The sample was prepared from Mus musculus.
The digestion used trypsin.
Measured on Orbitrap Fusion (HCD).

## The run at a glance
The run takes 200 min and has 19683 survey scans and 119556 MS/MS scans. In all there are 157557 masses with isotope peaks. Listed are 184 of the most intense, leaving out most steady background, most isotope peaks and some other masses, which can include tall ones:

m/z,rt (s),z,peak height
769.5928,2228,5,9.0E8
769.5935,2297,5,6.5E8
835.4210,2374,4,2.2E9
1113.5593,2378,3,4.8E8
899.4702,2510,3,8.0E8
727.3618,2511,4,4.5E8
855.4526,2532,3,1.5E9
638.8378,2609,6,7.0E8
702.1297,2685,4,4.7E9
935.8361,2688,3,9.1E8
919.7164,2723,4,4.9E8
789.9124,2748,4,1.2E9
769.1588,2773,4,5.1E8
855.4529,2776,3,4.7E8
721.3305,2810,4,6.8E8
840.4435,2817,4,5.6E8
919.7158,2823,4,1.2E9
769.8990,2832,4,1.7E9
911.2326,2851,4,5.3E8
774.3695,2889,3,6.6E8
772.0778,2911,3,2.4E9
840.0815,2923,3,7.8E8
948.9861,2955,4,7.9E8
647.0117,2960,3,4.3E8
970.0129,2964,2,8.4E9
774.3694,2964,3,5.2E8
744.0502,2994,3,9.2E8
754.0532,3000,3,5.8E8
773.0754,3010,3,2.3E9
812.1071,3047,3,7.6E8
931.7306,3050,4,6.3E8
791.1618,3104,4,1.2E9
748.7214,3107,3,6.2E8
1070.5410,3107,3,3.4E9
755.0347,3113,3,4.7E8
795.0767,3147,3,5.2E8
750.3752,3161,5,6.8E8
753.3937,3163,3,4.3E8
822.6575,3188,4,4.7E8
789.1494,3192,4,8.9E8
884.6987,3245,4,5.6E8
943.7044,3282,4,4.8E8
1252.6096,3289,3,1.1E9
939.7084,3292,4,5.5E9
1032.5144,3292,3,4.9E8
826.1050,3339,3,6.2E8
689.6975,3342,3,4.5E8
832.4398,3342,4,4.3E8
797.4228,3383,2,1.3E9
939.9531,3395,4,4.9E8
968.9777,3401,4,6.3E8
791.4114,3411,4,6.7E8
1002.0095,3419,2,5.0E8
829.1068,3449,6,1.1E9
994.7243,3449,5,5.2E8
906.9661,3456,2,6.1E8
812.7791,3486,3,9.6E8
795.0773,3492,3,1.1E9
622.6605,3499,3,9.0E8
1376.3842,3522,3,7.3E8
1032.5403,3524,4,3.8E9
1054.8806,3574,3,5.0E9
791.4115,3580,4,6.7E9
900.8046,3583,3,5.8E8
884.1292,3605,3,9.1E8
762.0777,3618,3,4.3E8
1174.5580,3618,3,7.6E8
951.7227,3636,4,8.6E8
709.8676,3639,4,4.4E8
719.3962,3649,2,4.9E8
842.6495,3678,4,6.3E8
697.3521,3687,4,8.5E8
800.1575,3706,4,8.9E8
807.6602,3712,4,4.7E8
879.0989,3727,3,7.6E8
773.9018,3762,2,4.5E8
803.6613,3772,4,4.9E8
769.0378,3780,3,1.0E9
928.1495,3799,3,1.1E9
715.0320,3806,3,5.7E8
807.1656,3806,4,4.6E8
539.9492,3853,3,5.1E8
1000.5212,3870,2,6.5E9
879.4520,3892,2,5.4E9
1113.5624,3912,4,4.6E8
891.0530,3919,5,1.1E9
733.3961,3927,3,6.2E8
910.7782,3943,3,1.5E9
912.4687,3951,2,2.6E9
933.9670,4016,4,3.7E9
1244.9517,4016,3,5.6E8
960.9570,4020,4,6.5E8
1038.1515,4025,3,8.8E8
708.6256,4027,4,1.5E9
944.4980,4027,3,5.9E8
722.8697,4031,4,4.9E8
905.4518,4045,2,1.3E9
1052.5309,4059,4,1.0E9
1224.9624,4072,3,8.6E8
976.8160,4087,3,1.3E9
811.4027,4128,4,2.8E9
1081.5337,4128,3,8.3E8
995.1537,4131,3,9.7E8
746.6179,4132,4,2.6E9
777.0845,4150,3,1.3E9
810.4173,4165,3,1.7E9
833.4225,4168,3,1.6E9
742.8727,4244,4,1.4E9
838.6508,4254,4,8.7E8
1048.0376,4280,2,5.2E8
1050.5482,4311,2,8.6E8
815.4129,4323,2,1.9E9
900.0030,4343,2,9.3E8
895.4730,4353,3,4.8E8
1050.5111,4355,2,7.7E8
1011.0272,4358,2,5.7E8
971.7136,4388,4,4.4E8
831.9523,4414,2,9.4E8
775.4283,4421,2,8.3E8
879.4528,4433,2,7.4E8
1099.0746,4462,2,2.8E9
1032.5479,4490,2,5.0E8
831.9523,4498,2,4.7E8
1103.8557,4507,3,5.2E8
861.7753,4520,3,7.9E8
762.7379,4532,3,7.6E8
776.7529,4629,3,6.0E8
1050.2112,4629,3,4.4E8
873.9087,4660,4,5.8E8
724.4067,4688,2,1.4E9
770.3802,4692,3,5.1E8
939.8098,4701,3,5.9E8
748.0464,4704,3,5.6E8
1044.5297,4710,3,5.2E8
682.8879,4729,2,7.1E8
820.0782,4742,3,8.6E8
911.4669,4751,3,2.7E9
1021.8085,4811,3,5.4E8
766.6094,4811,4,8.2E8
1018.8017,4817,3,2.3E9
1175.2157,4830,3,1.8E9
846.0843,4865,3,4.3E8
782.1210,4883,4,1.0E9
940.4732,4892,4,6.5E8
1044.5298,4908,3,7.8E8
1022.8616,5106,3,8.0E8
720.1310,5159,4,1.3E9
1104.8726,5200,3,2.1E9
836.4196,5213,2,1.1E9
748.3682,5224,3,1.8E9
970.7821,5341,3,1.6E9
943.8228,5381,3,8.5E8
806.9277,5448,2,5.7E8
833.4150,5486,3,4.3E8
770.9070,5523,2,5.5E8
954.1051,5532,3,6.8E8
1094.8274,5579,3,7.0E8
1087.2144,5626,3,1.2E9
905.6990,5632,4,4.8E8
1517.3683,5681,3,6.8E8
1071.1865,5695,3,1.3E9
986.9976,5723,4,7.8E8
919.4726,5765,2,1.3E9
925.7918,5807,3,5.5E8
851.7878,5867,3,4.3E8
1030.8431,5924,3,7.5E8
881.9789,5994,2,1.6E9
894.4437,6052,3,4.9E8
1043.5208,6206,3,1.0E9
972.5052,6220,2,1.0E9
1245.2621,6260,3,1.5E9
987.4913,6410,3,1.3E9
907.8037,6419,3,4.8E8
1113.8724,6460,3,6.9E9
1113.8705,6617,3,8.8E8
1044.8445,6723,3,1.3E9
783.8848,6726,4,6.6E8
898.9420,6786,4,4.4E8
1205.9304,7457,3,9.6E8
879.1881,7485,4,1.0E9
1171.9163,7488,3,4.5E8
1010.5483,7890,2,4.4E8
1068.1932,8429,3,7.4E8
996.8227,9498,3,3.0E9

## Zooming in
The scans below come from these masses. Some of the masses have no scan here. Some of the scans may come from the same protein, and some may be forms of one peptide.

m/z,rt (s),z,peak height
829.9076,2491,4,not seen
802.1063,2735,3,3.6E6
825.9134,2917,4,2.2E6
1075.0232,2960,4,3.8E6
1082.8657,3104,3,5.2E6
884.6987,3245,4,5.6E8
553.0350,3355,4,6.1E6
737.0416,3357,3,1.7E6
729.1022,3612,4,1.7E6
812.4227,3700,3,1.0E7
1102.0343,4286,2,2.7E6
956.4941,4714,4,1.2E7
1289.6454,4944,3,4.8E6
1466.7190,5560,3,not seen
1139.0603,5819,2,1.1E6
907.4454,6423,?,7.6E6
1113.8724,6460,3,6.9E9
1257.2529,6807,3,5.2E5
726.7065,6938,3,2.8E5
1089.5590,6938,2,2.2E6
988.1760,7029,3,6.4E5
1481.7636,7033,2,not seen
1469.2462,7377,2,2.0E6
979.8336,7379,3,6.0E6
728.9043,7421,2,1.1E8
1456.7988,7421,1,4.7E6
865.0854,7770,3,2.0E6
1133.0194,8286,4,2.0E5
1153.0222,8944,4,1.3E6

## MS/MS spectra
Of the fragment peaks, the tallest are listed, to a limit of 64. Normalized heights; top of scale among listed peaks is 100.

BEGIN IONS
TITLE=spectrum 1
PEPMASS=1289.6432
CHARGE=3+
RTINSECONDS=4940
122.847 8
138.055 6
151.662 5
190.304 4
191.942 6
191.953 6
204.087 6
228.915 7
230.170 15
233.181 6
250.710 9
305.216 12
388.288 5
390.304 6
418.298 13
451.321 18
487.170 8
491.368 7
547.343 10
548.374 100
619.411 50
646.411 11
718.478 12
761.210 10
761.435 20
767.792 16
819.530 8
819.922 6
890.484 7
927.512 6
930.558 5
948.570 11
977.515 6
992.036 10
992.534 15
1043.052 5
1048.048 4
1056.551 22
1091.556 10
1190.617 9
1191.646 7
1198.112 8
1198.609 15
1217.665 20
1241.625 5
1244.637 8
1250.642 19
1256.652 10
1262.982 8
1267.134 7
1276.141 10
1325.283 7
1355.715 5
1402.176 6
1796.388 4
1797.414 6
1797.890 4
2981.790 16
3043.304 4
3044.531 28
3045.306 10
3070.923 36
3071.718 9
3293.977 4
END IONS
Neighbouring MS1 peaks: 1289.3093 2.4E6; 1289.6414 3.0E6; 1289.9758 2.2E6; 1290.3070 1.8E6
Interpretation: (+304.21)-IEVDESNVGSSK(+304.21)EEPGESS(+79.97)PGDETVAPK(+304.21) as its M+1 isotope (good, 95%)
From: Zinc fingers and homeoboxes protein 1 (Zhx1, P70121)
Explained peaks: 451.32 [y1], 548.37 [y2], 619.41 [y3], 718.48 [y4], 819.53 [y5], 948.57 [y6], 1217.67 [y9], 418.30 [b1], 547.34 [b2], 646.41 [b3], 761.44 [b4], 890.48 [b5], 977.52 [b6], 1091.56 [b7], 1190.62 [b8], 927.51 [b12^2+], 992.04 [b13^2+], 1056.55 [b14^2+], 1198.11 [b17^2+], 1241.63 [b18^2+], 1402.18 [b21^2+], 930.56 [y6-H2O], 1048.05 [b14-NH3^2+], 1276.14 [b19-H3PO4^2+], 390.30 [a1], 1256.65 [parent-H3PO4^3+], 305.22 [whole tag], 992.53 [b13^2+ iso1], 1198.61 [b17^2+ iso1]

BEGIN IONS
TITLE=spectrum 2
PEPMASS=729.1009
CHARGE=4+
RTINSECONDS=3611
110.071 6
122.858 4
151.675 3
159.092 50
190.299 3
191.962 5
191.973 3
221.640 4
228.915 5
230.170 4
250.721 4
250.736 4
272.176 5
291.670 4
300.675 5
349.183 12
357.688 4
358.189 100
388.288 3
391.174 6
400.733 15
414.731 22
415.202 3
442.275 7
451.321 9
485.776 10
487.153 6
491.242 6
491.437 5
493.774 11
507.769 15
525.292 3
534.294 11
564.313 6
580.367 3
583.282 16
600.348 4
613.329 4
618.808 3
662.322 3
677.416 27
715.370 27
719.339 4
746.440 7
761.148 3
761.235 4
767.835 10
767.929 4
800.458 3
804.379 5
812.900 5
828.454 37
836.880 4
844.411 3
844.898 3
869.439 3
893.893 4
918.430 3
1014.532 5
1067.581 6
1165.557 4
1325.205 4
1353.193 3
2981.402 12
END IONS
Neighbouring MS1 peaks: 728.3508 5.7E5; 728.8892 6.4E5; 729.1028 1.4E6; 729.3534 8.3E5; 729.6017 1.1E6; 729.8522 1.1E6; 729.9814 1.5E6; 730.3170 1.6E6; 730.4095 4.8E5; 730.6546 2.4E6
Interpretation: (+304.21)-HGTDLWIDSM(+15.99)NSAPSHS(+79.97)PEK(+304.21) (firm, 99%)
From: ADP-ribosylation factor GTPase-activating protein 2 (Arfgap2, Q99K28)
Explained peaks: 451.32 [y1], 580.37 [y2], 677.42 [y3], 844.41 [y4], 491.24 [y5^2+], 1165.56 [y7], 583.28 [y7^2+], 618.81 [y8^2+], 662.32 [y9^2+], 719.34 [y10^2+], 893.89 [y13^2+], 442.28 [b1], 221.64 [b1^2+], 600.35 [b3], 300.68 [b3^2+], 715.37 [b4], 358.19 [b4^2+], 828.45 [b5], 414.73 [b5^2+], 1014.53 [b6], 507.77 [b6^2+], 564.31 [b7^2+], 746.44 [y4-H3PO4], 1067.58 [y7-H3PO4], 534.29 [y7-H3PO4^2+], 613.33 [y9-H3PO4^2+], 844.90 [y13-H3PO4^2+], 291.67 [b3-H2O^2+], 349.18 [b4-H2O^2+], 800.46 [a5], 110.07 [imm. H], 159.09 [imm. W]

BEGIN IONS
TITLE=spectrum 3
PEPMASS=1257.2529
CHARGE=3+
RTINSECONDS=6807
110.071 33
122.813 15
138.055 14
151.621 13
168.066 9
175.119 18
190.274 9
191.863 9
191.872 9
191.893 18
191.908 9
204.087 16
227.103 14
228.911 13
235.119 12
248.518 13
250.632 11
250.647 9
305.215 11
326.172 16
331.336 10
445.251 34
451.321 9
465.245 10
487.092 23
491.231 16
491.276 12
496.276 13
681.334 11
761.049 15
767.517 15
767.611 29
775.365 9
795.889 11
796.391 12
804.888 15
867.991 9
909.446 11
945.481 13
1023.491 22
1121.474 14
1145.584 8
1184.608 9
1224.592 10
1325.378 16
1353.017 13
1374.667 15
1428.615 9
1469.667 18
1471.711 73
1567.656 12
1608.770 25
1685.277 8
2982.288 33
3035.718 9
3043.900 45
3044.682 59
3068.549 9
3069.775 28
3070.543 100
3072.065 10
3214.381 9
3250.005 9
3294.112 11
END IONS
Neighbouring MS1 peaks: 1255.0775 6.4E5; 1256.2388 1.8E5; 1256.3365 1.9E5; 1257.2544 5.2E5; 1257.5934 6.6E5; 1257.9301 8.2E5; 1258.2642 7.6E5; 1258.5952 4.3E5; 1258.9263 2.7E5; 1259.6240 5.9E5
Interpretation: (+304.21)-C(+57.02)FS(+79.97)IDNPGYEPEVVAVHPGGDTVAVGGTDGNVR (good, 90%)
From: WD repeat-containing protein 1 (Wdr1, O88342)
Explained peaks: 175.12 [y1], 445.25 [y4], 775.37 [y8], 945.48 [y10], 1145.58 [y12], 1374.67 [y15], 1471.71 [y16], 1608.77 [y17], 804.89 [y17^2+], 465.25 [b1], 1121.47 [b6], 1567.66 [b10], 795.89 [y17-H2O^2+], 796.39 [y17-NH3^2+], 681.33 [b3-H3PO4], 909.45 [b5-H3PO4], 1023.49 [b6-H3PO4], 1469.67 [b10-H3PO4], 1224.59 [parent-H3PO4^3+], 326.17 [internal PEV], 496.28 [internal PEVVA], 110.07 [imm. H], 305.22 [whole tag]

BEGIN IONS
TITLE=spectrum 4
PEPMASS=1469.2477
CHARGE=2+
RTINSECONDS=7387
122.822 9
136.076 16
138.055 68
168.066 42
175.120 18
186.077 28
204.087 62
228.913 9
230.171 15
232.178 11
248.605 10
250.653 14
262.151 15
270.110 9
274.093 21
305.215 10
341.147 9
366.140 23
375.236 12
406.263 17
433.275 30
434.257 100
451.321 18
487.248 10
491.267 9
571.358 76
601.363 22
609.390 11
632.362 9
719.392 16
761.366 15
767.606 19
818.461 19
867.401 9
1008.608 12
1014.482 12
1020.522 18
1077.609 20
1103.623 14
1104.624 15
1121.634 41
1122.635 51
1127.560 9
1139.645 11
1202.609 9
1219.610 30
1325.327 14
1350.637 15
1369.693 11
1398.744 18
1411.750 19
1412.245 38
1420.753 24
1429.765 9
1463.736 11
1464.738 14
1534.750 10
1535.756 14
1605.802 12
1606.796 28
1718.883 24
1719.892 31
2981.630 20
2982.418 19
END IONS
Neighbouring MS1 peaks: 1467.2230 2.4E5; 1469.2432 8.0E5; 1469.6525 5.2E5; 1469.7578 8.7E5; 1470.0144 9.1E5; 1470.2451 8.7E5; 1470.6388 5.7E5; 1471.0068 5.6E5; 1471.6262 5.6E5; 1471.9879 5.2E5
Interpretation: (+304.21)-EPTSVSDSENIAAIPSPVTS(+79.97)PVLSR (good, 85%) / (+304.21)-EPTSVSDSENIAAIPS(+79.97)PVTSPVLSR (speculative, 10%)
From: DDHD domain containing 1 (Ddhd1, F8WIJ5)
Explained peaks under the best match: 175.12 [y1], 262.15 [y2], 375.24 [y3], 571.36 [y5], 1219.61 [y11], 434.26 [b1], 632.36 [b3], 719.39 [b4], 818.46 [b5], 1020.52 [b7], 1350.64 [b10], 1463.74 [b11], 1534.75 [b12], 1605.80 [b13], 1718.88 [b14], 1121.63 [y11-H3PO4], 406.26 [a1], 305.22 [whole tag], 1122.64 [y11-H3PO4 iso1], 1464.74 [b11 iso1], 1535.76 [b12 iso1], 1719.89 [b14 iso1]

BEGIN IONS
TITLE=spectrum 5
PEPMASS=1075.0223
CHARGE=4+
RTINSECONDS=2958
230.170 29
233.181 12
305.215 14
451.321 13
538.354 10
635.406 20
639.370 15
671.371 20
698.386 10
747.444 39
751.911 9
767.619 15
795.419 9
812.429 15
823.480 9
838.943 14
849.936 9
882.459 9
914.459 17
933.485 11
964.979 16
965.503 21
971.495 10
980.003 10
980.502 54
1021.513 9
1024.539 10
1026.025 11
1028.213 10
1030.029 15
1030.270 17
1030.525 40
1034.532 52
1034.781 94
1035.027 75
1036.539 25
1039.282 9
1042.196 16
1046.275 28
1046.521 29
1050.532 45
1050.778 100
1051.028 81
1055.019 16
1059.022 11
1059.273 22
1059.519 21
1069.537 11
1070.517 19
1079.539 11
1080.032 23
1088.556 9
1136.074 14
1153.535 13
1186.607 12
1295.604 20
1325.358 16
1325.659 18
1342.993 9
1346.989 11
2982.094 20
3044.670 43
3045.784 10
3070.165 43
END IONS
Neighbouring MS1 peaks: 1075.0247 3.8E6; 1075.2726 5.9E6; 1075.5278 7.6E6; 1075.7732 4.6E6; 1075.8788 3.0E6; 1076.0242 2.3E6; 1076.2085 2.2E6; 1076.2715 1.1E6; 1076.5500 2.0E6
Interpretation: (+304.21)-M(+15.99)K(+304.21)VENDENNETLS(+79.97)EPGESSK(+304.21)EENC(+57.02)SK(+304.21) (firm, 98%)
From: Swi5-dependent recombination DNA repair protein 1 homolog (Sfr1, Q8BP27)
Explained peaks: 451.32 [y1], 538.35 [y2], 698.39 [y3], 812.43 [y4], 1070.52 [y6], 751.91 [y7^2+], 795.42 [y8^2+], 838.94 [y9^2+], 980.50 [y12^2+], 671.37 [b6^2+], 849.94 [b9^2+], 914.46 [b10^2+], 964.98 [b11^2+], 1021.51 [b12^2+], 971.50 [y12-H2O^2+], 1079.54 [y14-H3PO4^2+], 1136.07 [y15-H3PO4^2+], 1186.61 [y16-H3PO4^2+], 1050.53 [parent-H3PO4^4+], 1059.02 [parent-CH4SO^4+], 305.22 [whole tag], 1050.78 [parent-H3PO4^4+ iso1], 1051.03 [parent-H3PO4^4+ iso2], 1059.27 [parent-CH4SO^4+ iso1], 1059.52 [parent-CH4SO^4+ iso2], 1080.03 [y14-H3PO4^2+ iso1]

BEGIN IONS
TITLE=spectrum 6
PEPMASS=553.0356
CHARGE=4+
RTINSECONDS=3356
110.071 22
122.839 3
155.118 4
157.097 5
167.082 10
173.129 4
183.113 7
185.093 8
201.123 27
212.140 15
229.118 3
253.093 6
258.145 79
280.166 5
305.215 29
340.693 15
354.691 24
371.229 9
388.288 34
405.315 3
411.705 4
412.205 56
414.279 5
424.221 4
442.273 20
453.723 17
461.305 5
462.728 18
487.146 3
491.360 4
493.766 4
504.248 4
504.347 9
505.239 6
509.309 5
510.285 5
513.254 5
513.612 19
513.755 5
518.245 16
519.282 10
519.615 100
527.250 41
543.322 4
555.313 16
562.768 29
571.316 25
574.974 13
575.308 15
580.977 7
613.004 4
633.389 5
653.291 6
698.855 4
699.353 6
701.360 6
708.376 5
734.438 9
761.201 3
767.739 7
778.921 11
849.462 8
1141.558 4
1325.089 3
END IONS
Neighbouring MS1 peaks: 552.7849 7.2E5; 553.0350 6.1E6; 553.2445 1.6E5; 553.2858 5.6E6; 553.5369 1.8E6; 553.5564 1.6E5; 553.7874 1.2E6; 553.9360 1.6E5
Interpretation: (+304.21)-HEHDTEAK(+304.21)PSLGS(+79.97)L (firm, 98%)
From: DDHD domain containing 1 (Ddhd1, F8WIJ5)
Explained peaks: 653.29 [y6], 442.27 [b1], 571.32 [b2], 708.38 [b3], 354.69 [b3^2+], 412.21 [b4^2+], 462.73 [b5^2+], 527.25 [b6^2+], 562.77 [b7^2+], 778.92 [b8^2+], 519.62 [b8^3+], 580.98 [b10^3+], 201.12 [y2-H3PO4], 258.15 [y3-H3PO4], 371.23 [y4-H3PO4], 555.31 [y6-H3PO4], 453.72 [b5-H2O^2+], 518.25 [b6-H2O^2+], 414.28 [a1], 543.32 [a2], 157.10 [internal PS-CO], 167.08 [internal PS-H2O], 185.09 [internal PS], 253.09 [internal HD], 504.35 [internal AK(+304.21)], 633.39 [internal EAK(+304.21)], 734.44 [internal TEAK(+304.21)], 110.07 [imm. H], 305.22 [whole tag]

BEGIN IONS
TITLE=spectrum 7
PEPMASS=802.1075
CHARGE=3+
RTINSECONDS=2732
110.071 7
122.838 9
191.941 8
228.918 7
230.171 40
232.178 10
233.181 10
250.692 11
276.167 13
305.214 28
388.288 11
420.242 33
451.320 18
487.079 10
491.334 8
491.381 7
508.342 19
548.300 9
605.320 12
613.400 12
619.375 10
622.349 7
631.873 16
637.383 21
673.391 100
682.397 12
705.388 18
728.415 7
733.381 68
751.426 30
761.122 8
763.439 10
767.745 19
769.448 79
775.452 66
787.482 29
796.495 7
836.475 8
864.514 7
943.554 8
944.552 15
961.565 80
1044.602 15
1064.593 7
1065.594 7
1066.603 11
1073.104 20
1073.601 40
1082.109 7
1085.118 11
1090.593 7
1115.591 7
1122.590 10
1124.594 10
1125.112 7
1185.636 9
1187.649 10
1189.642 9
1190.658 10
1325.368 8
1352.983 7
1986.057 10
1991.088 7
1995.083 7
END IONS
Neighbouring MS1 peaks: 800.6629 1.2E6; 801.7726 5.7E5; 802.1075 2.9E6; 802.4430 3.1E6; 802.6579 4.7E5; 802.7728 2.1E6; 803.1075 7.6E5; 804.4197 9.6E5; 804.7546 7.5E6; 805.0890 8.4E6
Interpretation: (+304.21)-DQGQPK(+304.21)T(+79.97)PLNEGK(+304.21) (firm, 99%)
From: cAMP-dependent protein kinase inhibitor beta (Pkib, Q04758)
Explained peaks: 451.32 [y1], 508.34 [y2], 637.38 [y3], 751.43 [y4], 864.51 [y5], 961.57 [y6], 836.48 [y9^2+], 420.24 [b1], 548.30 [b2], 605.32 [b3], 733.38 [b4], 631.87 [b6^2+], 619.38 [y3-H2O], 943.55 [y6-H2O], 1044.60 [y7-H3PO4], 787.48 [y9-H3PO4^2+], 673.39 [b7-H3PO4^2+], 705.39 [a4], 769.45 [parent-H3PO4^3+], 305.21 [whole tag]

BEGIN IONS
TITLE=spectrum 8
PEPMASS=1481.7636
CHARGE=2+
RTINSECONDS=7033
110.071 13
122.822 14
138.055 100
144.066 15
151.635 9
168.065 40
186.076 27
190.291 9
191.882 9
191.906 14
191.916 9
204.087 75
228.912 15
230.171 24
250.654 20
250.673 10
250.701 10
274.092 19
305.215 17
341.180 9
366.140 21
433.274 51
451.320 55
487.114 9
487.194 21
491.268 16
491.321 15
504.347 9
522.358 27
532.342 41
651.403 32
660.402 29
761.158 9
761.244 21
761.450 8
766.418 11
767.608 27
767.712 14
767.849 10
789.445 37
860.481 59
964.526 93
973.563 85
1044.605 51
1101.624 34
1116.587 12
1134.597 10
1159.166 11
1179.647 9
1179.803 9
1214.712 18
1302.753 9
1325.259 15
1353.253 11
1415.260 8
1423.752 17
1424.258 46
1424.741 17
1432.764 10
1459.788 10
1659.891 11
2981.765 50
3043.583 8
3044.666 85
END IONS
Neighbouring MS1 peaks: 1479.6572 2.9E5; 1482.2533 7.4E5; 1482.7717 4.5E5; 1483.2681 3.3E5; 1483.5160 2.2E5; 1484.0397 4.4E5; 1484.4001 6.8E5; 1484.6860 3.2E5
Interpretation: (+304.21)-QVQEAIAGISSAAQATS(+79.97)PTDEAK(+304.21) as its M+1 isotope (good, 85%) / (+304.21)-QVQEAIAGISSAAQAT(+79.97)SPTDEAK(+304.21) as its M+1 isotope (speculative, 10%)
From: Catenin alpha-2 (Ctnna2, Q61301)
Explained peaks under the best match: 451.32 [y1], 522.36 [y2], 651.40 [y3], 766.42 [y4], 964.53 [y6], 433.27 [b1], 532.34 [b2], 660.40 [b3], 789.45 [b4], 860.48 [b5], 973.56 [b6], 1044.61 [b7], 1101.62 [b8], 1214.71 [b9], 1134.60 [y8-H3PO4], 504.35 [a2], 761.45 [a4], 305.22 [whole tag]

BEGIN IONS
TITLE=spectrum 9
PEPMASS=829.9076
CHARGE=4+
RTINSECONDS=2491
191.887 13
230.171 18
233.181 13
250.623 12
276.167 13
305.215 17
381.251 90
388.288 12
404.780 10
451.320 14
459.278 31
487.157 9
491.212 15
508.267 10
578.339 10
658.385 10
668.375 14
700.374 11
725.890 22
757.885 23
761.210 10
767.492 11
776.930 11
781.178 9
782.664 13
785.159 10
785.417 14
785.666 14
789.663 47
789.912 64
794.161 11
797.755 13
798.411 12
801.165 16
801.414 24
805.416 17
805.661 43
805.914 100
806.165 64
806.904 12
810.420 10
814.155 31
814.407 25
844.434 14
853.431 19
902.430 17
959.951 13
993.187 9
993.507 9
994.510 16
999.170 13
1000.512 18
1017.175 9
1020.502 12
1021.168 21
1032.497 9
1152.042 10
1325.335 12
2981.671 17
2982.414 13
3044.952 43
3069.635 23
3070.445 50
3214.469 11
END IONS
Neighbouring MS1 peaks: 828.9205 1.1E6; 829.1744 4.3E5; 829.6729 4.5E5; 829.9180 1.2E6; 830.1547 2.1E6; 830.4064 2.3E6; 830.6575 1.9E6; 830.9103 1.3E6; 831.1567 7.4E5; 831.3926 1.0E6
Interpretation: (+304.21)-K(+304.21)AM(+15.99)AEEDNGSIGEETDSS(+79.97)PGRK(+304.21) (fair, 70%) / (+304.21)-K(+304.21)AM(+15.99)AEEDNGSIGEETDS(+79.97)SPGRK(+304.21) (speculative, 15%)
From: Stromal interaction molecule 1 (Stim1, P70302)
Explained peaks under the best match: 451.32 [y1], 381.25 [y4^2+], 508.27 [y6^2+], 902.43 [y14^2+], 404.78 [b2^2+], 578.34 [b5^2+], 700.37 [b7^2+], 459.28 [y6-H3PO4^2+], 853.43 [y14-H3PO4^2+], 1032.50 [y17-H3PO4^2+], 805.42 [parent-H3PO4^4+], 305.22 [whole tag], 805.66 [parent-H3PO4^4+ iso1], 805.91 [parent-H3PO4^4+ iso2], 806.17 [parent-H3PO4^4+ iso3]

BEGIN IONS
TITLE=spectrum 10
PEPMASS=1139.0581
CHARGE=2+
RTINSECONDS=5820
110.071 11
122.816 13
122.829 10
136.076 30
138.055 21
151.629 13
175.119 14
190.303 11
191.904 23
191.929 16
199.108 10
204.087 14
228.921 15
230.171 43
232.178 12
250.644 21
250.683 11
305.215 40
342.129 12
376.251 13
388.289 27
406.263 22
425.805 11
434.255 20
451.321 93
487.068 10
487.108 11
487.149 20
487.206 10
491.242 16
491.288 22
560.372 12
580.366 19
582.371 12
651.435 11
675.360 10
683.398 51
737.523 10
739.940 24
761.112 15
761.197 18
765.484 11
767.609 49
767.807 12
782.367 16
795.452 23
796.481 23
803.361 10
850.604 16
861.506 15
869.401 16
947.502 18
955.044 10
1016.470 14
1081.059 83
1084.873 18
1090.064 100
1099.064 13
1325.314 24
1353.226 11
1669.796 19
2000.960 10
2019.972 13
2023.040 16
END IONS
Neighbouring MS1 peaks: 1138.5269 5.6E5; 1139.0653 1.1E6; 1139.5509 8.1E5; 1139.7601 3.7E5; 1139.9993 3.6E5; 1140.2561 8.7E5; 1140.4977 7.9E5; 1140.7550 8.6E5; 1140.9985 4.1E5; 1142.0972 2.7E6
Interpretation: (+304.21)-ETSC(+57.02)SFSS(+79.97)LENTVK(+304.21) (tentative, 45%) / (+304.21)-ETSC(+57.02)SFS(+79.97)SLENTVK(+304.21) (speculative, 35%) / something unlisted (speculative, 20%)
From: Isoform 2 of Interactor protein for cytohesin exchange factors 1 (Ipcef1, Q5DU31-2) (or a close relative)
Explained peaks under the best match: 451.32 [y1], 651.44 [y3], 765.48 [y4], 434.26 [b1], 782.37 [b4], 869.40 [b5], 1016.47 [b6], 406.26 [a1], 1090.06 [parent-H3PO4^2+], 305.22 [whole tag]

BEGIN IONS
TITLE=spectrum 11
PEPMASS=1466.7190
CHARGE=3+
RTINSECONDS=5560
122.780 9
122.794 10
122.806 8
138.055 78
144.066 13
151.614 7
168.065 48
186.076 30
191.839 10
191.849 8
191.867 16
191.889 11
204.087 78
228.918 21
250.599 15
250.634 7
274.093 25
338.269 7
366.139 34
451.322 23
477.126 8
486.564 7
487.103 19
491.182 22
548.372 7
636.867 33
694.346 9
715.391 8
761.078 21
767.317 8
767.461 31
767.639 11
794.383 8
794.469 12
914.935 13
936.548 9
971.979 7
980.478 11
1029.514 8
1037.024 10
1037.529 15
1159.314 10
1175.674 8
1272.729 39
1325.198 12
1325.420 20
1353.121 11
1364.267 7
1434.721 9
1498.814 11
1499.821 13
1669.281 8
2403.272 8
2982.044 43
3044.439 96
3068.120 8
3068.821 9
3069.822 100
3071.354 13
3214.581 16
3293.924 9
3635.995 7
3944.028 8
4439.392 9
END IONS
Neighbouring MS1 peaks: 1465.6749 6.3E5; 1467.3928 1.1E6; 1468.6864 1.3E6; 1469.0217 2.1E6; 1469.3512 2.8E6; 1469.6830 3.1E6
Interpretation: (+304.21)-SNQC(+57.02)LHLNNDSSATIIIDSSDET(+79.97)PEPPAAAASQQK(+304.21) (tentative, 40%) / (+304.21)-SNQC(+57.02)LHLNNDSSATIIIDS(+79.97)SDETPEPPAAAASQQK(+304.21) (speculative, 20%) / (+304.21)-SNQC(+57.02)LHLNNDSSATIIIDSS(+79.97)DETPEPPAAAASQQK(+304.21) (speculative, 20%) / something unlisted (speculative, 20%)
From: Zinc fingers and homeoboxes protein 1 (Zhx1, P70121), if the peptide is right
Explained peaks under the best match: 451.32 [y1], 794.47 [y4], 936.55 [y6], 1175.67 [y9], 1272.73 [y10], 636.87 [y10^2+], 1498.81 [y12], 794.38 [b4], 980.48 [b15^2+], 1037.02 [b16^2+], 1669.28 [y29-NH3^2+], 914.94 [b14-H2O^2+], 971.98 [b15-NH3^2+], 1037.53 [b16^2+ iso1], 1499.82 [y12 iso1]

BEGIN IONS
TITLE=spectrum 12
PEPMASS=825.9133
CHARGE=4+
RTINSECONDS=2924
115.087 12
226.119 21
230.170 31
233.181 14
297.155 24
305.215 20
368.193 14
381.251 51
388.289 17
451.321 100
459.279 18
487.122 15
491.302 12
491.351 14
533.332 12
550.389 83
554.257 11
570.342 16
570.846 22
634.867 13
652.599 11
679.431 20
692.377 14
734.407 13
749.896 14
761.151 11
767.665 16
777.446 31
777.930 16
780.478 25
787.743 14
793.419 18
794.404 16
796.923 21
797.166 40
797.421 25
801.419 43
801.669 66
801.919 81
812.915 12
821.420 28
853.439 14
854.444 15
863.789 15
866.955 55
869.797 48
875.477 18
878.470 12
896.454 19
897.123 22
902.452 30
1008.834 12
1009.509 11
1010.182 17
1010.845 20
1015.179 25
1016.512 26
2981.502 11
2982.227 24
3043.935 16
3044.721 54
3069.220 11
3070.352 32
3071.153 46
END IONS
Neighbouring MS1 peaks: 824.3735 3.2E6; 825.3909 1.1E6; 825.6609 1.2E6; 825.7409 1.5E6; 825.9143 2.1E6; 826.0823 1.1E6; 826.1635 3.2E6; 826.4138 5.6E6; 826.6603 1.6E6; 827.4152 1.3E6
Interpretation: (+304.21)-K(+304.21)AMAEEDNGSIGEETDSS(+79.97)PGRK(+304.21) (fair, 65%) / (+304.21)-K(+304.21)AMAEEDNGSIGEETDS(+79.97)SPGRK(+304.21) (speculative, 20%)
From: Stromal interaction molecule 1 (Stim1, P70302)
Explained peaks under the best match: 451.32 [y1], 381.25 [y4^2+], 570.34 [b5^2+], 634.87 [b6^2+], 692.38 [b7^2+], 821.42 [b10^2+], 459.28 [y6-H3PO4^2+], 853.44 [y14-H3PO4^2+], 812.92 [b10-NH3^2+], 801.42 [parent-H3PO4^4+], 305.22 [whole tag], 570.85 [b5^2+ iso1], 801.67 [parent-H3PO4^4+ iso1], 801.92 [parent-H3PO4^4+ iso2]

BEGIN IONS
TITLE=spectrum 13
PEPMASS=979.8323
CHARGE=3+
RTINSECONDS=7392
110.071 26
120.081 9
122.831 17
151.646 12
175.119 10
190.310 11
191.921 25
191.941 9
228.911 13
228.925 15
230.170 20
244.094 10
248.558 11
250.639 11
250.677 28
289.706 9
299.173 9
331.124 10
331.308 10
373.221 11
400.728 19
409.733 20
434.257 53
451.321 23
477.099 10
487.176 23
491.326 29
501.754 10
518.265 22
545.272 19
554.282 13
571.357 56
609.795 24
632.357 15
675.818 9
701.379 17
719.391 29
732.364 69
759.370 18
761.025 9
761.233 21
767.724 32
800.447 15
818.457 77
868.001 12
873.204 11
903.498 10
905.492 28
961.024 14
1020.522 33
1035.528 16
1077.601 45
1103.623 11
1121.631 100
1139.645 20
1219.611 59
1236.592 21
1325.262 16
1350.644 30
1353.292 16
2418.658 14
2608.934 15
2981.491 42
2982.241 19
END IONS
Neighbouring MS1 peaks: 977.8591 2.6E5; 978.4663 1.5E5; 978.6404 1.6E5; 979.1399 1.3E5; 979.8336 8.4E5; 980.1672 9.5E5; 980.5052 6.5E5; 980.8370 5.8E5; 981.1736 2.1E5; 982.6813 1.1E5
Same neutral mass as scan 4, in a different charge state and at about the same time. Recurring here: that scan's b3, b4, b5, b7, b10, y1, y5 and y11.
Interpretation: (+304.21)-EPTSVSDSENIAAIPSPVTS(+79.97)PVLSR (good, 90%) / (+304.21)-EPTSVSDSENIAAIPSPVT(+79.97)SPVLSR (speculative, 10%)
From: DDHD domain containing 1 (Ddhd1, F8WIJ5)
Explained peaks under the best match: 175.12 [y1], 571.36 [y5], 1035.53 [y9], 518.27 [y9^2+], 1219.61 [y11], 434.26 [b1], 632.36 [b3], 719.39 [b4], 818.46 [b5], 905.49 [b6], 1020.52 [b7], 1236.59 [b9], 1350.64 [b10], 1121.63 [y11-H3PO4], 701.38 [b4-H2O], 800.45 [b5-H2O], 244.09 [internal EN], 299.17 [internal NIA], 331.12 [internal SEN]

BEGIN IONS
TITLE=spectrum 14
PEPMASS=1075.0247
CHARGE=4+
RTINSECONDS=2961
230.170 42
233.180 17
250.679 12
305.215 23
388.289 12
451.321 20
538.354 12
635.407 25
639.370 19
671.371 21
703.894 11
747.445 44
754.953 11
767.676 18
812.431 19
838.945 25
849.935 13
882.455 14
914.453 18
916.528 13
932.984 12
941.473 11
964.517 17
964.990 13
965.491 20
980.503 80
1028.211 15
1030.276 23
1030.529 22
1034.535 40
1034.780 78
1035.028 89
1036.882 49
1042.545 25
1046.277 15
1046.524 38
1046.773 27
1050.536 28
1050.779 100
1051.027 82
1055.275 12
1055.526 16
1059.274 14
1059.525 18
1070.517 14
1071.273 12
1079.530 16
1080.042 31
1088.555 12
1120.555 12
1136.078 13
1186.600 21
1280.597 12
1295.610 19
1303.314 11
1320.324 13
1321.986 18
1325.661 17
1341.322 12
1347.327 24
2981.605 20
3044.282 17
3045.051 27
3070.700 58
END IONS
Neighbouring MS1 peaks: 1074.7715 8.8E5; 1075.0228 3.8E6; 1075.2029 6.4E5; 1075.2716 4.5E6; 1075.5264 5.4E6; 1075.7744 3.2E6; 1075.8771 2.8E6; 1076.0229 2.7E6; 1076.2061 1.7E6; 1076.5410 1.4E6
Same precursor as scan 5 and at about the same time. The peaks in common include that scan's b10^2+, b11^2+, y1, y2, y4, y6, y9^2+ and y12^2+.
Interpretation: (+304.21)-M(+15.99)K(+304.21)VENDENNETLS(+79.97)EPGESSK(+304.21)EENC(+57.02)SK(+304.21) (good, 90%)
From: Swi5-dependent recombination DNA repair protein 1 homolog (Sfr1, Q8BP27)
Explained peaks: 451.32 [y1], 538.35 [y2], 812.43 [y4], 941.47 [y5], 1070.52 [y6], 838.95 [y9^2+], 980.50 [y12^2+], 671.37 [b6^2+], 849.94 [b9^2+], 914.45 [b10^2+], 964.99 [b11^2+], 1079.53 [y14-H3PO4^2+], 1136.08 [y15-H3PO4^2+], 1186.60 [y16-H3PO4^2+], 1120.56 [b14-H3PO4^2+], 1050.54 [parent-H3PO4^4+], 305.22 [whole tag], 965.49 [b11^2+ iso1], 1050.78 [parent-H3PO4^4+ iso1], 1051.03 [parent-H3PO4^4+ iso2]

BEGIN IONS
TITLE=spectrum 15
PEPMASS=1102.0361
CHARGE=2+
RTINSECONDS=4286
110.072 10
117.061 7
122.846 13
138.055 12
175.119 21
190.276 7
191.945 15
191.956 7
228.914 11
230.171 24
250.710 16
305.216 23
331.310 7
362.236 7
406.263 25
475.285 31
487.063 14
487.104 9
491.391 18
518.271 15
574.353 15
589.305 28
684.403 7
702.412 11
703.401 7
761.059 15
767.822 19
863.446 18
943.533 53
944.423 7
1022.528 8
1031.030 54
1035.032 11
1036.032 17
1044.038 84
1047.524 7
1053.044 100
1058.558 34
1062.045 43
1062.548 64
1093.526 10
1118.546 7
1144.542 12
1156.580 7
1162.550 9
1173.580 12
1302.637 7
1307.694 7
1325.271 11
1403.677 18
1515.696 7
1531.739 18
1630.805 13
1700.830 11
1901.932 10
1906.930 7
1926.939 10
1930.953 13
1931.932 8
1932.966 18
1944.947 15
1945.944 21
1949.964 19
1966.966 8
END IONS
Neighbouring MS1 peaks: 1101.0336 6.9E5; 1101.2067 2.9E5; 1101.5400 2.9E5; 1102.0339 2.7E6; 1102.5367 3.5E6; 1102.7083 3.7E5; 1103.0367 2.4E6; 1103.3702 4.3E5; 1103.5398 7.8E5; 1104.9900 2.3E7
Interpretation: (+304.21)-TS(+79.97)VQTEDDQLIAGQSAR (firm, 98%)
From: Catenin alpha-2 (Ctnna2, Q61301) (or a close relative)
Explained peaks: 175.12 [y1], 518.27 [y5], 589.31 [y6], 943.53 [y9], 1058.56 [y10], 1173.58 [y11], 1302.64 [y12], 1403.68 [y13], 1531.74 [y14], 1630.81 [y15], 406.26 [b1], 475.29 [b2-H3PO4], 574.35 [b3-H3PO4], 702.41 [b4-H3PO4], 1047.52 [b7-H3PO4], 1162.55 [b8-H3PO4], 1930.95 [b16-H3PO4], 1053.04 [parent-H3PO4^2+], 1093.53 [parent-NH3^2+], 305.22 [whole tag]

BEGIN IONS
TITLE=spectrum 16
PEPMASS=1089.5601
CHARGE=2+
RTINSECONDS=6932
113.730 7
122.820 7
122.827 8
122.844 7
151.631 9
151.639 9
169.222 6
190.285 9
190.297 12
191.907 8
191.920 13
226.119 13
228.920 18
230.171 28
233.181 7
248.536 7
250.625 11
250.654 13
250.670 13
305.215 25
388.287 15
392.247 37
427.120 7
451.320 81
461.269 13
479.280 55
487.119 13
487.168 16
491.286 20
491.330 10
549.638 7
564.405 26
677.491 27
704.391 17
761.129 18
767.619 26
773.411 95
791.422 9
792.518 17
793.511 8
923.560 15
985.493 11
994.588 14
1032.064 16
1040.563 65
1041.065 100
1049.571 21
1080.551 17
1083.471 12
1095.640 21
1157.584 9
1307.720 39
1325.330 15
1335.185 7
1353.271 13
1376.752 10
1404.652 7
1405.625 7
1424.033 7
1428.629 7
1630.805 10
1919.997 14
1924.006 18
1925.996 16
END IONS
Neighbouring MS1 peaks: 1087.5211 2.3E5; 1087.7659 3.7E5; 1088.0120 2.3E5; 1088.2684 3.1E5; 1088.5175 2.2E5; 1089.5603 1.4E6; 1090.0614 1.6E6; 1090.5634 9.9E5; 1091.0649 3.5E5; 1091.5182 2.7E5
Interpretation: (+304.21)-SSPQS(+79.97)PDTAMDLLK(+304.21) (firm, 99%)
From: High mobility group protein 2-like 1 (Hmgxb4, Q80Y32)
Explained peaks: 451.32 [y1], 564.41 [y2], 677.49 [y3], 792.52 [y4], 923.56 [y5], 994.59 [y6], 1095.64 [y7], 1307.72 [y9], 392.25 [b1], 479.28 [b2], 704.39 [b4], 1083.47 [b7], 1376.75 [y10-H3PO4], 461.27 [b2-H2O], 773.41 [b5-H3PO4], 985.49 [b7-H3PO4], 1157.58 [b9-H3PO4], 1040.56 [parent-H3PO4^2+], 1080.55 [parent-H2O^2+], 226.12 [internal PQ], 305.22 [whole tag], 1041.07 [parent-H3PO4^2+ iso1]

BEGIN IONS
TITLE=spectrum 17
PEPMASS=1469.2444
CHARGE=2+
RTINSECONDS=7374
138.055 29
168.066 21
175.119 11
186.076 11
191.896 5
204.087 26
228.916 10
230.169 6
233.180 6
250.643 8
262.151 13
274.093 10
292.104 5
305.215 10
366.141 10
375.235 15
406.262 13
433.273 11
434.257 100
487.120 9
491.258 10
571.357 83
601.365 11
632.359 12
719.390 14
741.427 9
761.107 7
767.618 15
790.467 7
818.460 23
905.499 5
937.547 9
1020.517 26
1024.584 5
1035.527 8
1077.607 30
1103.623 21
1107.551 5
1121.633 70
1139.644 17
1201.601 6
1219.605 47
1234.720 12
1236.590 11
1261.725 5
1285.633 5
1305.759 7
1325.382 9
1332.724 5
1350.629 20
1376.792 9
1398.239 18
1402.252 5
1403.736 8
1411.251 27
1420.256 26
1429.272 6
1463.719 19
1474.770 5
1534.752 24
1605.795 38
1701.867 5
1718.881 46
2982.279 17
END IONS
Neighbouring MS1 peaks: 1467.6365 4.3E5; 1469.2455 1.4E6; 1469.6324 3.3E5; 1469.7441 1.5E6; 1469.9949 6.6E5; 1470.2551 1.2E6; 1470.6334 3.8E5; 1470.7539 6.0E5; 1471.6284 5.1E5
Same neutral mass as scan 13, at another charge and at about the same time. Shared peaks include that scan's b6, b7, b9, b10, y1, y5, y9 and y11.
Interpretation: (+304.21)-EPTSVSDSENIAAIPSPVTS(+79.97)PVLSR (good, 95%) / (+304.21)-EPTSVSDSENIAAIPSPVT(+79.97)SPVLSR (speculative, 5%)
From: DDHD domain containing 1 (Ddhd1, F8WIJ5)
Explained peaks under the best match: 175.12 [y1], 262.15 [y2], 375.24 [y3], 571.36 [y5], 1035.53 [y9], 1219.61 [y11], 1403.74 [y13], 1474.77 [y14], 434.26 [b1], 632.36 [b3], 719.39 [b4], 818.46 [b5], 905.50 [b6], 1020.52 [b7], 1107.55 [b8], 1236.59 [b9], 1350.63 [b10], 1463.72 [b11], 1534.75 [b12], 1605.80 [b13], 1718.88 [b14], 741.43 [y7-H3PO4], 937.55 [y9-H3PO4], 1024.58 [y10-H3PO4], 1121.63 [y11-H3PO4], 1201.60 [y11-H2O], 1234.72 [y12-H3PO4], 1305.76 [y13-H3PO4], 1376.79 [y14-H3PO4], 406.26 [a1], 790.47 [a5], 1420.26 [parent-H3PO4^2+], 305.22 [whole tag]

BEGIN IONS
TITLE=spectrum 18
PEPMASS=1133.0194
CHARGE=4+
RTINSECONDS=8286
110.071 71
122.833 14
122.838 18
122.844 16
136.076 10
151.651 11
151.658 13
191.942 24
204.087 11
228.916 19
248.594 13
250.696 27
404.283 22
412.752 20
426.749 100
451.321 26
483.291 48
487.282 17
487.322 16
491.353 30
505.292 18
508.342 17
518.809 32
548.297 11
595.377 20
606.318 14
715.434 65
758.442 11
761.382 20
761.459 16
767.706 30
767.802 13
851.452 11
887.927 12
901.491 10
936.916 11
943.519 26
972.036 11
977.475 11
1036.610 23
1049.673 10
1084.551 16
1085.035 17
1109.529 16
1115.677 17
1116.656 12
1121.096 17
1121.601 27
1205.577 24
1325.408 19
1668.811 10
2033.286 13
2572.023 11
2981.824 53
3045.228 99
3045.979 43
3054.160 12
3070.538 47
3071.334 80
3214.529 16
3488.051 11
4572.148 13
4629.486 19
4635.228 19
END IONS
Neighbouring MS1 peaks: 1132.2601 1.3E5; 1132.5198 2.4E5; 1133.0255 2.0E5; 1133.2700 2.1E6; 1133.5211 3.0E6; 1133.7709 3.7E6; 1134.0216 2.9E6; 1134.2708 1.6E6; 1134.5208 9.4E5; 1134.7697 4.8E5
Interpretation: (+304.21)-AEPLHLAPGADDLSHLALDPC(+57.02)LSDETYDFSS(+79.97)AESGSSLR as its M+1 isotope (speculative, 25%) / (+304.21)-AEPLHLAPGADDLSHLALDPC(+57.02)LSDETYDFS(+79.97)SAESGSSLR as its M+1 isotope (speculative, 20%) / (+304.21)-AEPLHLAPGADDLSHLALDPC(+57.02)LSDETY(+79.97)DFSSAESGSSLR as its M+1 isotope (speculative, 15%) / something unlisted (tentative, 40%)
From: DDHD domain containing 1 (Ddhd1, F8WIJ5), if the peptide is right
Explained peaks under the best match: 606.32 [y6], 505.29 [b2], 715.43 [b4], 426.75 [b5^2+], 483.29 [b6^2+], 1036.61 [b7], 518.81 [b7^2+], 1121.10 [b19^2+], 1109.53 [y11-H3PO4], 487.28 [b2-H2O], 110.07 [imm. H], 136.08 [imm. Y], 1121.60 [b19^2+ iso1]

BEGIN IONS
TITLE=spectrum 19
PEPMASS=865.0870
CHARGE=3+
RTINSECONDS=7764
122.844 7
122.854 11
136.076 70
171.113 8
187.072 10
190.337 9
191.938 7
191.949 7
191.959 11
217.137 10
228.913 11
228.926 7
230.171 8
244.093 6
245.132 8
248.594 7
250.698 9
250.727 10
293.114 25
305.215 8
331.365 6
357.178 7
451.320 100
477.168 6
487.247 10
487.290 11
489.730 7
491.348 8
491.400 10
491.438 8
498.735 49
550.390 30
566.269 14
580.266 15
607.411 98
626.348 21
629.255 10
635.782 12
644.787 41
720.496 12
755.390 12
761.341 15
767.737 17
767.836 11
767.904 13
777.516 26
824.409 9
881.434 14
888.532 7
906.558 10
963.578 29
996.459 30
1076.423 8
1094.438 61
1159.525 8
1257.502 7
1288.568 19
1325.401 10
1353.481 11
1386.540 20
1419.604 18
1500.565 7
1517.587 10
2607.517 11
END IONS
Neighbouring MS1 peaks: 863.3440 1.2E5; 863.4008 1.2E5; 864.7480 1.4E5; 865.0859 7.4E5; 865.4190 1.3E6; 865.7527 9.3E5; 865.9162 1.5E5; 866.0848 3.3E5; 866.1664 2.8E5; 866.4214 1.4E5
Interpretation: (+304.21)-TGYES(+79.97)GDYEMLGEGLGVK(+304.21) (firm, 99%)
From: Dynactin subunit 2 (Dctn2, Q99KJ8)
Explained peaks: 451.32 [y1], 550.39 [y2], 607.41 [y3], 720.50 [y4], 777.52 [y5], 906.56 [y6], 963.58 [y7], 626.35 [b3], 755.39 [b4], 1094.44 [b7], 1257.50 [b8], 1386.54 [b9], 1517.59 [b10], 824.41 [b5-H3PO4], 881.43 [b6-H3PO4], 996.46 [b7-H3PO4], 1076.42 [b7-H2O], 1159.53 [b8-H3PO4], 1288.57 [b9-H3PO4], 1419.60 [b10-H3PO4], 171.11 [internal LG], 187.07 [internal GE], 217.14 [internal ML-CO], 244.09 [internal GEG], 245.13 [internal ML], 293.11 [internal YE], 357.18 [internal LGEG], 136.08 [imm. Y], 305.22 [whole tag]

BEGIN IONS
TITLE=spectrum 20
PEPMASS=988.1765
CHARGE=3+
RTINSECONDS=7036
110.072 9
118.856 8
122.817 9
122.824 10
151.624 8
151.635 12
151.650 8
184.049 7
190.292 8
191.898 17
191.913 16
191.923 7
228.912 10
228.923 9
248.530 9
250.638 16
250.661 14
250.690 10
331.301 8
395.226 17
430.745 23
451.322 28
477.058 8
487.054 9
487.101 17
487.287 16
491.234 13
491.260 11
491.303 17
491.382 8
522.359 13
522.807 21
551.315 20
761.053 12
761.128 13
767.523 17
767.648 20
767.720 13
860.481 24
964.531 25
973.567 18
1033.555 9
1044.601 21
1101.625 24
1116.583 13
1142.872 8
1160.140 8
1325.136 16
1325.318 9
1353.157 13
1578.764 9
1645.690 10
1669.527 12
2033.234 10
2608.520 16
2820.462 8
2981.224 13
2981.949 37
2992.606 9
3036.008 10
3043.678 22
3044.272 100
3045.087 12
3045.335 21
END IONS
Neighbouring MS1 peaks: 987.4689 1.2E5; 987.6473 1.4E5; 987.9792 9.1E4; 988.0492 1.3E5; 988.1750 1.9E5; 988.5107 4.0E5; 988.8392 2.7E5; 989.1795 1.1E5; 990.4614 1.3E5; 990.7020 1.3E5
Interpretation: (+304.21)-QVQEAIAGISSAAQATS(+79.97)PTDEAK(+304.21) as its M+1 isotope (fair, 75%) / (+304.21)-QVQEAIAGIS(+79.97)SAAQATSPTDEAK(+304.21) as its M+1 isotope (speculative, 5%) / something unlisted (speculative, 20%)
From: Catenin alpha-2 (Ctnna2, Q61301), if the peptide is right
Explained peaks under the best match: 451.32 [y1], 522.36 [y2], 964.53 [y6], 860.48 [b5], 973.57 [b6], 1044.60 [b7], 1101.63 [b8], 1033.56 [y7-H3PO4]

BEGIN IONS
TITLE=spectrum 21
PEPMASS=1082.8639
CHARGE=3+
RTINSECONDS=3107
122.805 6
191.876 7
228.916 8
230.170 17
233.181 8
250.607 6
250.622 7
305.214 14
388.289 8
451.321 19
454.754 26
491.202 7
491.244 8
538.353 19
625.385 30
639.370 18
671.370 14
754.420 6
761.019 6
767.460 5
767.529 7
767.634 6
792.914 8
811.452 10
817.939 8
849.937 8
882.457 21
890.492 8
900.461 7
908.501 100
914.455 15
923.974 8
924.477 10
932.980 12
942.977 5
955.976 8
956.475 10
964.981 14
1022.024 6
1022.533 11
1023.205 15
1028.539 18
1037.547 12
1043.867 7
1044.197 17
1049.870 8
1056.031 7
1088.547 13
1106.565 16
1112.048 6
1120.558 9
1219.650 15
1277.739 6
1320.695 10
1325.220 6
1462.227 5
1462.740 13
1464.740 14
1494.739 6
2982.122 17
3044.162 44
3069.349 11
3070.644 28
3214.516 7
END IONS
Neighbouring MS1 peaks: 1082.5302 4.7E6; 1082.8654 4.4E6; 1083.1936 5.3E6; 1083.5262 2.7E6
Interpretation: (+304.21)-M(+15.99)K(+304.21)VENDENNETLS(+79.97)EPGESSK(+304.21) as its M+1 isotope (firm, 99%)
From: Swi5-dependent recombination DNA repair protein 1 homolog (Sfr1, Q8BP27)
Explained peaks: 451.32 [y1], 538.35 [y2], 625.39 [y3], 754.42 [y4], 811.45 [y5], 908.50 [y6], 454.75 [y6^2+], 1037.55 [y7], 671.37 [b6^2+], 792.91 [b8^2+], 849.94 [b9^2+], 914.46 [b10^2+], 964.98 [b11^2+], 890.49 [y6-H2O], 1106.57 [y8-H3PO4], 1219.65 [y9-H3PO4], 1320.70 [y10-H3PO4], 1277.74 [b6-CH4SO], 955.98 [b11-H2O^2+], 956.48 [b11-NH3^2+], 1056.03 [b13-H3PO4^2+], 1120.56 [b14-H3PO4^2+], 1049.87 [parent-H3PO4^3+], 305.21 [whole tag]

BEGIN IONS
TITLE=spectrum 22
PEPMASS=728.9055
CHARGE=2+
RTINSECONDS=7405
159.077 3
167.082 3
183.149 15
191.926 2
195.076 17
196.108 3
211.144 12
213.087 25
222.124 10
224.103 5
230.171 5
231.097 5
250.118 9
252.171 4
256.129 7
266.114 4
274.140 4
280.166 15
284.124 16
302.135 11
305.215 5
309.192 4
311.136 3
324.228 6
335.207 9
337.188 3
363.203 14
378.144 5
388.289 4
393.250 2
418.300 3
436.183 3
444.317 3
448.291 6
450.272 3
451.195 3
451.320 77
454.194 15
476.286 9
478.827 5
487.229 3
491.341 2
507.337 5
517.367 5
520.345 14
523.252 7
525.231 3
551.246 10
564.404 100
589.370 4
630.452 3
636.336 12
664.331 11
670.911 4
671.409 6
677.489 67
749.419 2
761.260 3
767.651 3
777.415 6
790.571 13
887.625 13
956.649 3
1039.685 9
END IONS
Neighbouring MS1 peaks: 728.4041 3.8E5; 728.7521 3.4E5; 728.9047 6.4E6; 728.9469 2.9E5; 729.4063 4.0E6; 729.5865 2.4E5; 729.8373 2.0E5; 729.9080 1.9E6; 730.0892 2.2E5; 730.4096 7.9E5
Interpretation: (+42.01)-TSATS(+79.97)PIILK(+304.21) (firm, 98%)
From: Catenin alpha-2 (Ctnna2, Q61301)
Explained peaks: 451.32 [y1], 564.40 [y2], 677.49 [y3], 790.57 [y4], 887.63 [y5], 444.32 [y5^2+], 231.10 [b2], 302.14 [b3], 956.65 [y6-H3PO4], 478.83 [y6-H3PO4^2+], 213.09 [b2-H2O], 284.12 [b3-H2O], 274.14 [a3], 159.08 [internal SA], 183.15 [internal PI-CO], 211.14 [internal PI], 324.23 [internal PII], 378.14 [internal S(+79.97)PI], 305.22 [whole tag]

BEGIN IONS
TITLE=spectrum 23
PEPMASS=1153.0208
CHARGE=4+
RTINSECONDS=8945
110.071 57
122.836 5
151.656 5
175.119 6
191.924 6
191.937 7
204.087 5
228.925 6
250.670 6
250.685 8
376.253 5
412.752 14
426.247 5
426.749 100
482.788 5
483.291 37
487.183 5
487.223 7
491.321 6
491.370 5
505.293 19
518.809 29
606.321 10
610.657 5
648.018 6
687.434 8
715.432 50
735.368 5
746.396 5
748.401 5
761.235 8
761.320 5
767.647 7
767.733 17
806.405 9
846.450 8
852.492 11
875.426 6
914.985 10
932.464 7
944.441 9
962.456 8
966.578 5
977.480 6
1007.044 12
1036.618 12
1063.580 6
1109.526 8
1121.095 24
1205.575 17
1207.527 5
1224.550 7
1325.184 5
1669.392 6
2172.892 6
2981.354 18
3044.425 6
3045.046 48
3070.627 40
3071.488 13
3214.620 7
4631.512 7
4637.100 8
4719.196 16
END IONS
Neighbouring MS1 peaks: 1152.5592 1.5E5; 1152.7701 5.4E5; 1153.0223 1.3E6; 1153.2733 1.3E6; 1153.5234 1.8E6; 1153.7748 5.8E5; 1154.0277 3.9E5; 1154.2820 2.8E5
Interpretation: (+304.21)-AEPLHLAPGADDLSHLALDPC(+57.02)LS(+79.97)DETYDFSS(+79.97)AESGSSLR as its M+1 isotope (tentative, 50%) / (+304.21)-AEPLHLAPGADDLSHLALDPC(+57.02)LSDET(+79.97)YDFSS(+79.97)AESGSSLR as its M+1 isotope (speculative, 25%) / (+304.21)-AEPLHLAPGADDLSHLALDPC(+57.02)LSDETY(+79.97)DFSS(+79.97)AESGSSLR as its M+1 isotope (speculative, 10%) / (+304.21)-AEPLHLAPGADDLSHLALDPC(+57.02)LS(+79.97)DETYDFS(+79.97)SAESGSSLR as its M+1 isotope (speculative, 5%)
From: DDHD domain containing 1 (Ddhd1, F8WIJ5)
Explained peaks under the best match: 175.12 [y1], 606.32 [y6], 735.37 [y7], 806.41 [y8], 376.25 [b1], 505.29 [b2], 715.43 [b4], 852.49 [b5], 426.75 [b5^2+], 483.29 [b6^2+], 1036.62 [b7], 518.81 [b7^2+], 746.40 [b12^2+], 846.45 [b14^2+], 914.99 [b15^2+], 648.02 [b16^3+], 1007.04 [b17^2+], 1063.58 [b18^2+], 1121.10 [b19^2+], 875.43 [y9-H3PO4], 962.46 [y10-H3PO4], 1109.53 [y11-H3PO4], 1224.55 [y12-H3PO4], 687.43 [a4], 110.07 [imm. H]

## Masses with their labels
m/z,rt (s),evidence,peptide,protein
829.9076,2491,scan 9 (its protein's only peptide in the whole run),(+304.21)-K(+304.21)AM(+15.99)AEEDNGSIGEETDSS(+79.97)PGRK(+304.21) (site uncertain),Stim1 (rests on one peptide)
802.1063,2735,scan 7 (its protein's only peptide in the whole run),(+304.21)-DQGQPK(+304.21)T(+79.97)PLNEGK(+304.21),Pkib (rests on one peptide)
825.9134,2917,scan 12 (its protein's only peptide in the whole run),(+304.21)-K(+304.21)AMAEEDNGSIGEETDSS(+79.97)PGRK(+304.21) (site uncertain),Stim1 (rests on one peptide)
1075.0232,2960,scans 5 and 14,(+304.21)-M(+15.99)K(+304.21)VENDENNETLS(+79.97)EPGESSK(+304.21)EENC(+57.02)SK(+304.21),Sfr1
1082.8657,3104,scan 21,(+304.21)-M(+15.99)K(+304.21)VENDENNETLS(+79.97)EPGESSK(+304.21) as its M+1 isotope,Sfr1
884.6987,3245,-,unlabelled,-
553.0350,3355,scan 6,(+304.21)-HEHDTEAK(+304.21)PSLGS(+79.97)L,Ddhd1
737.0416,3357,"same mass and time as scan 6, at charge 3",(+304.21)-HEHDTEAK(+304.21)PSLGS(+79.97)L,Ddhd1
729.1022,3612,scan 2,(+304.21)-HGTDLWIDSM(+15.99)NSAPSHS(+79.97)PEK(+304.21),Arfgap2
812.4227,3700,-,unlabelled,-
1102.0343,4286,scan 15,(+304.21)-TS(+79.97)VQTEDDQLIAGQSAR,Ctnna2 (or a close relative)
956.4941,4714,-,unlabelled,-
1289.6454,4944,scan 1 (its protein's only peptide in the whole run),(+304.21)-IEVDESNVGSSK(+304.21)EEPGESS(+79.97)PGDETVAPK(+304.21) as its M+1 isotope,Zhx1 (rests on one peptide)
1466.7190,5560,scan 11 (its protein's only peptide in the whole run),(+304.21)-SNQC(+57.02)LHLNNDSSATIIIDSSDET(+79.97)PEPPAAAASQQK(+304.21) (only a guess),"Zhx1, if the peptide is right (rests on one peptide)"
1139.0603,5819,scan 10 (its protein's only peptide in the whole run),(+304.21)-ETSC(+57.02)SFSS(+79.97)LENTVK(+304.21) (site uncertain),Ipcef1 (or a close relative) (rests on one peptide)
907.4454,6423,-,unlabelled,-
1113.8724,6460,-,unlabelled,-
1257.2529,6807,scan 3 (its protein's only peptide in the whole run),(+304.21)-C(+57.02)FS(+79.97)IDNPGYEPEVVAVHPGGDTVAVGGTDGNVR,Wdr1 (rests on one peptide)
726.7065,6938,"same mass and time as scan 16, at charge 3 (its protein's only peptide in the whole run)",(+304.21)-SSPQS(+79.97)PDTAMDLLK(+304.21),Hmgxb4 (rests on one peptide)
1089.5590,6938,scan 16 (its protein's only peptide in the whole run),(+304.21)-SSPQS(+79.97)PDTAMDLLK(+304.21),Hmgxb4 (rests on one peptide)
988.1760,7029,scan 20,(+304.21)-QVQEAIAGISSAAQATS(+79.97)PTDEAK(+304.21) as its M+1 isotope (uncertain),"Ctnna2, if the peptide is right"
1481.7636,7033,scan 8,(+304.21)-QVQEAIAGISSAAQATS(+79.97)PTDEAK(+304.21) as its M+1 isotope (site uncertain),Ctnna2
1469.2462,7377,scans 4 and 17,(+304.21)-EPTSVSDSENIAAIPSPVTS(+79.97)PVLSR (site uncertain),Ddhd1
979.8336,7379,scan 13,(+304.21)-EPTSVSDSENIAAIPSPVTS(+79.97)PVLSR (site uncertain),Ddhd1
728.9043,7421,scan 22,(+42.01)-TSATS(+79.97)PIILK(+304.21),Ctnna2
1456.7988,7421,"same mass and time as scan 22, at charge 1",(+42.01)-TSATS(+79.97)PIILK(+304.21),Ctnna2
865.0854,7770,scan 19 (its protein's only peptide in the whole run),(+304.21)-TGYES(+79.97)GDYEMLGEGLGVK(+304.21),Dctn2 (rests on one peptide)
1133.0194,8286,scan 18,(+304.21)-AEPLHLAPGADDLSHLALDPC(+57.02)LSDETYDFSS(+79.97)AESGSSLR as its M+1 isotope (only a guess),"Ddhd1, if the peptide is right"
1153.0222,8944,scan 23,(+304.21)-AEPLHLAPGADDLSHLALDPC(+57.02)LS(+79.97)DETYDFSS(+79.97)AESGSSLR as its M+1 isotope (site uncertain),Ddhd1

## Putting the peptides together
- Scans 4, 6, 13, 17 and 23: 3 peptides of DDHD domain containing 1 (Ddhd1, F8WIJ5). These scans cover residues 54-92, 726-750 and 905-918 of its 918 residues. Scan 18 may belong here too.
- Scans 5, 14 and 21: 2 peptides of Swi5-dependent recombination DNA repair protein 1 homolog (Sfr1, Q8BP27). These scans cover residues 151-176 of its 319 residues.
- Scans 8, 15 and 22: 3 peptides of Catenin alpha-2 (Ctnna2, Q61301). These scans cover residues 2-11, 246-268 and 653-669 of its 953 residues. 1 of the peptides could also come from a close relative. Scan 20 may belong here too.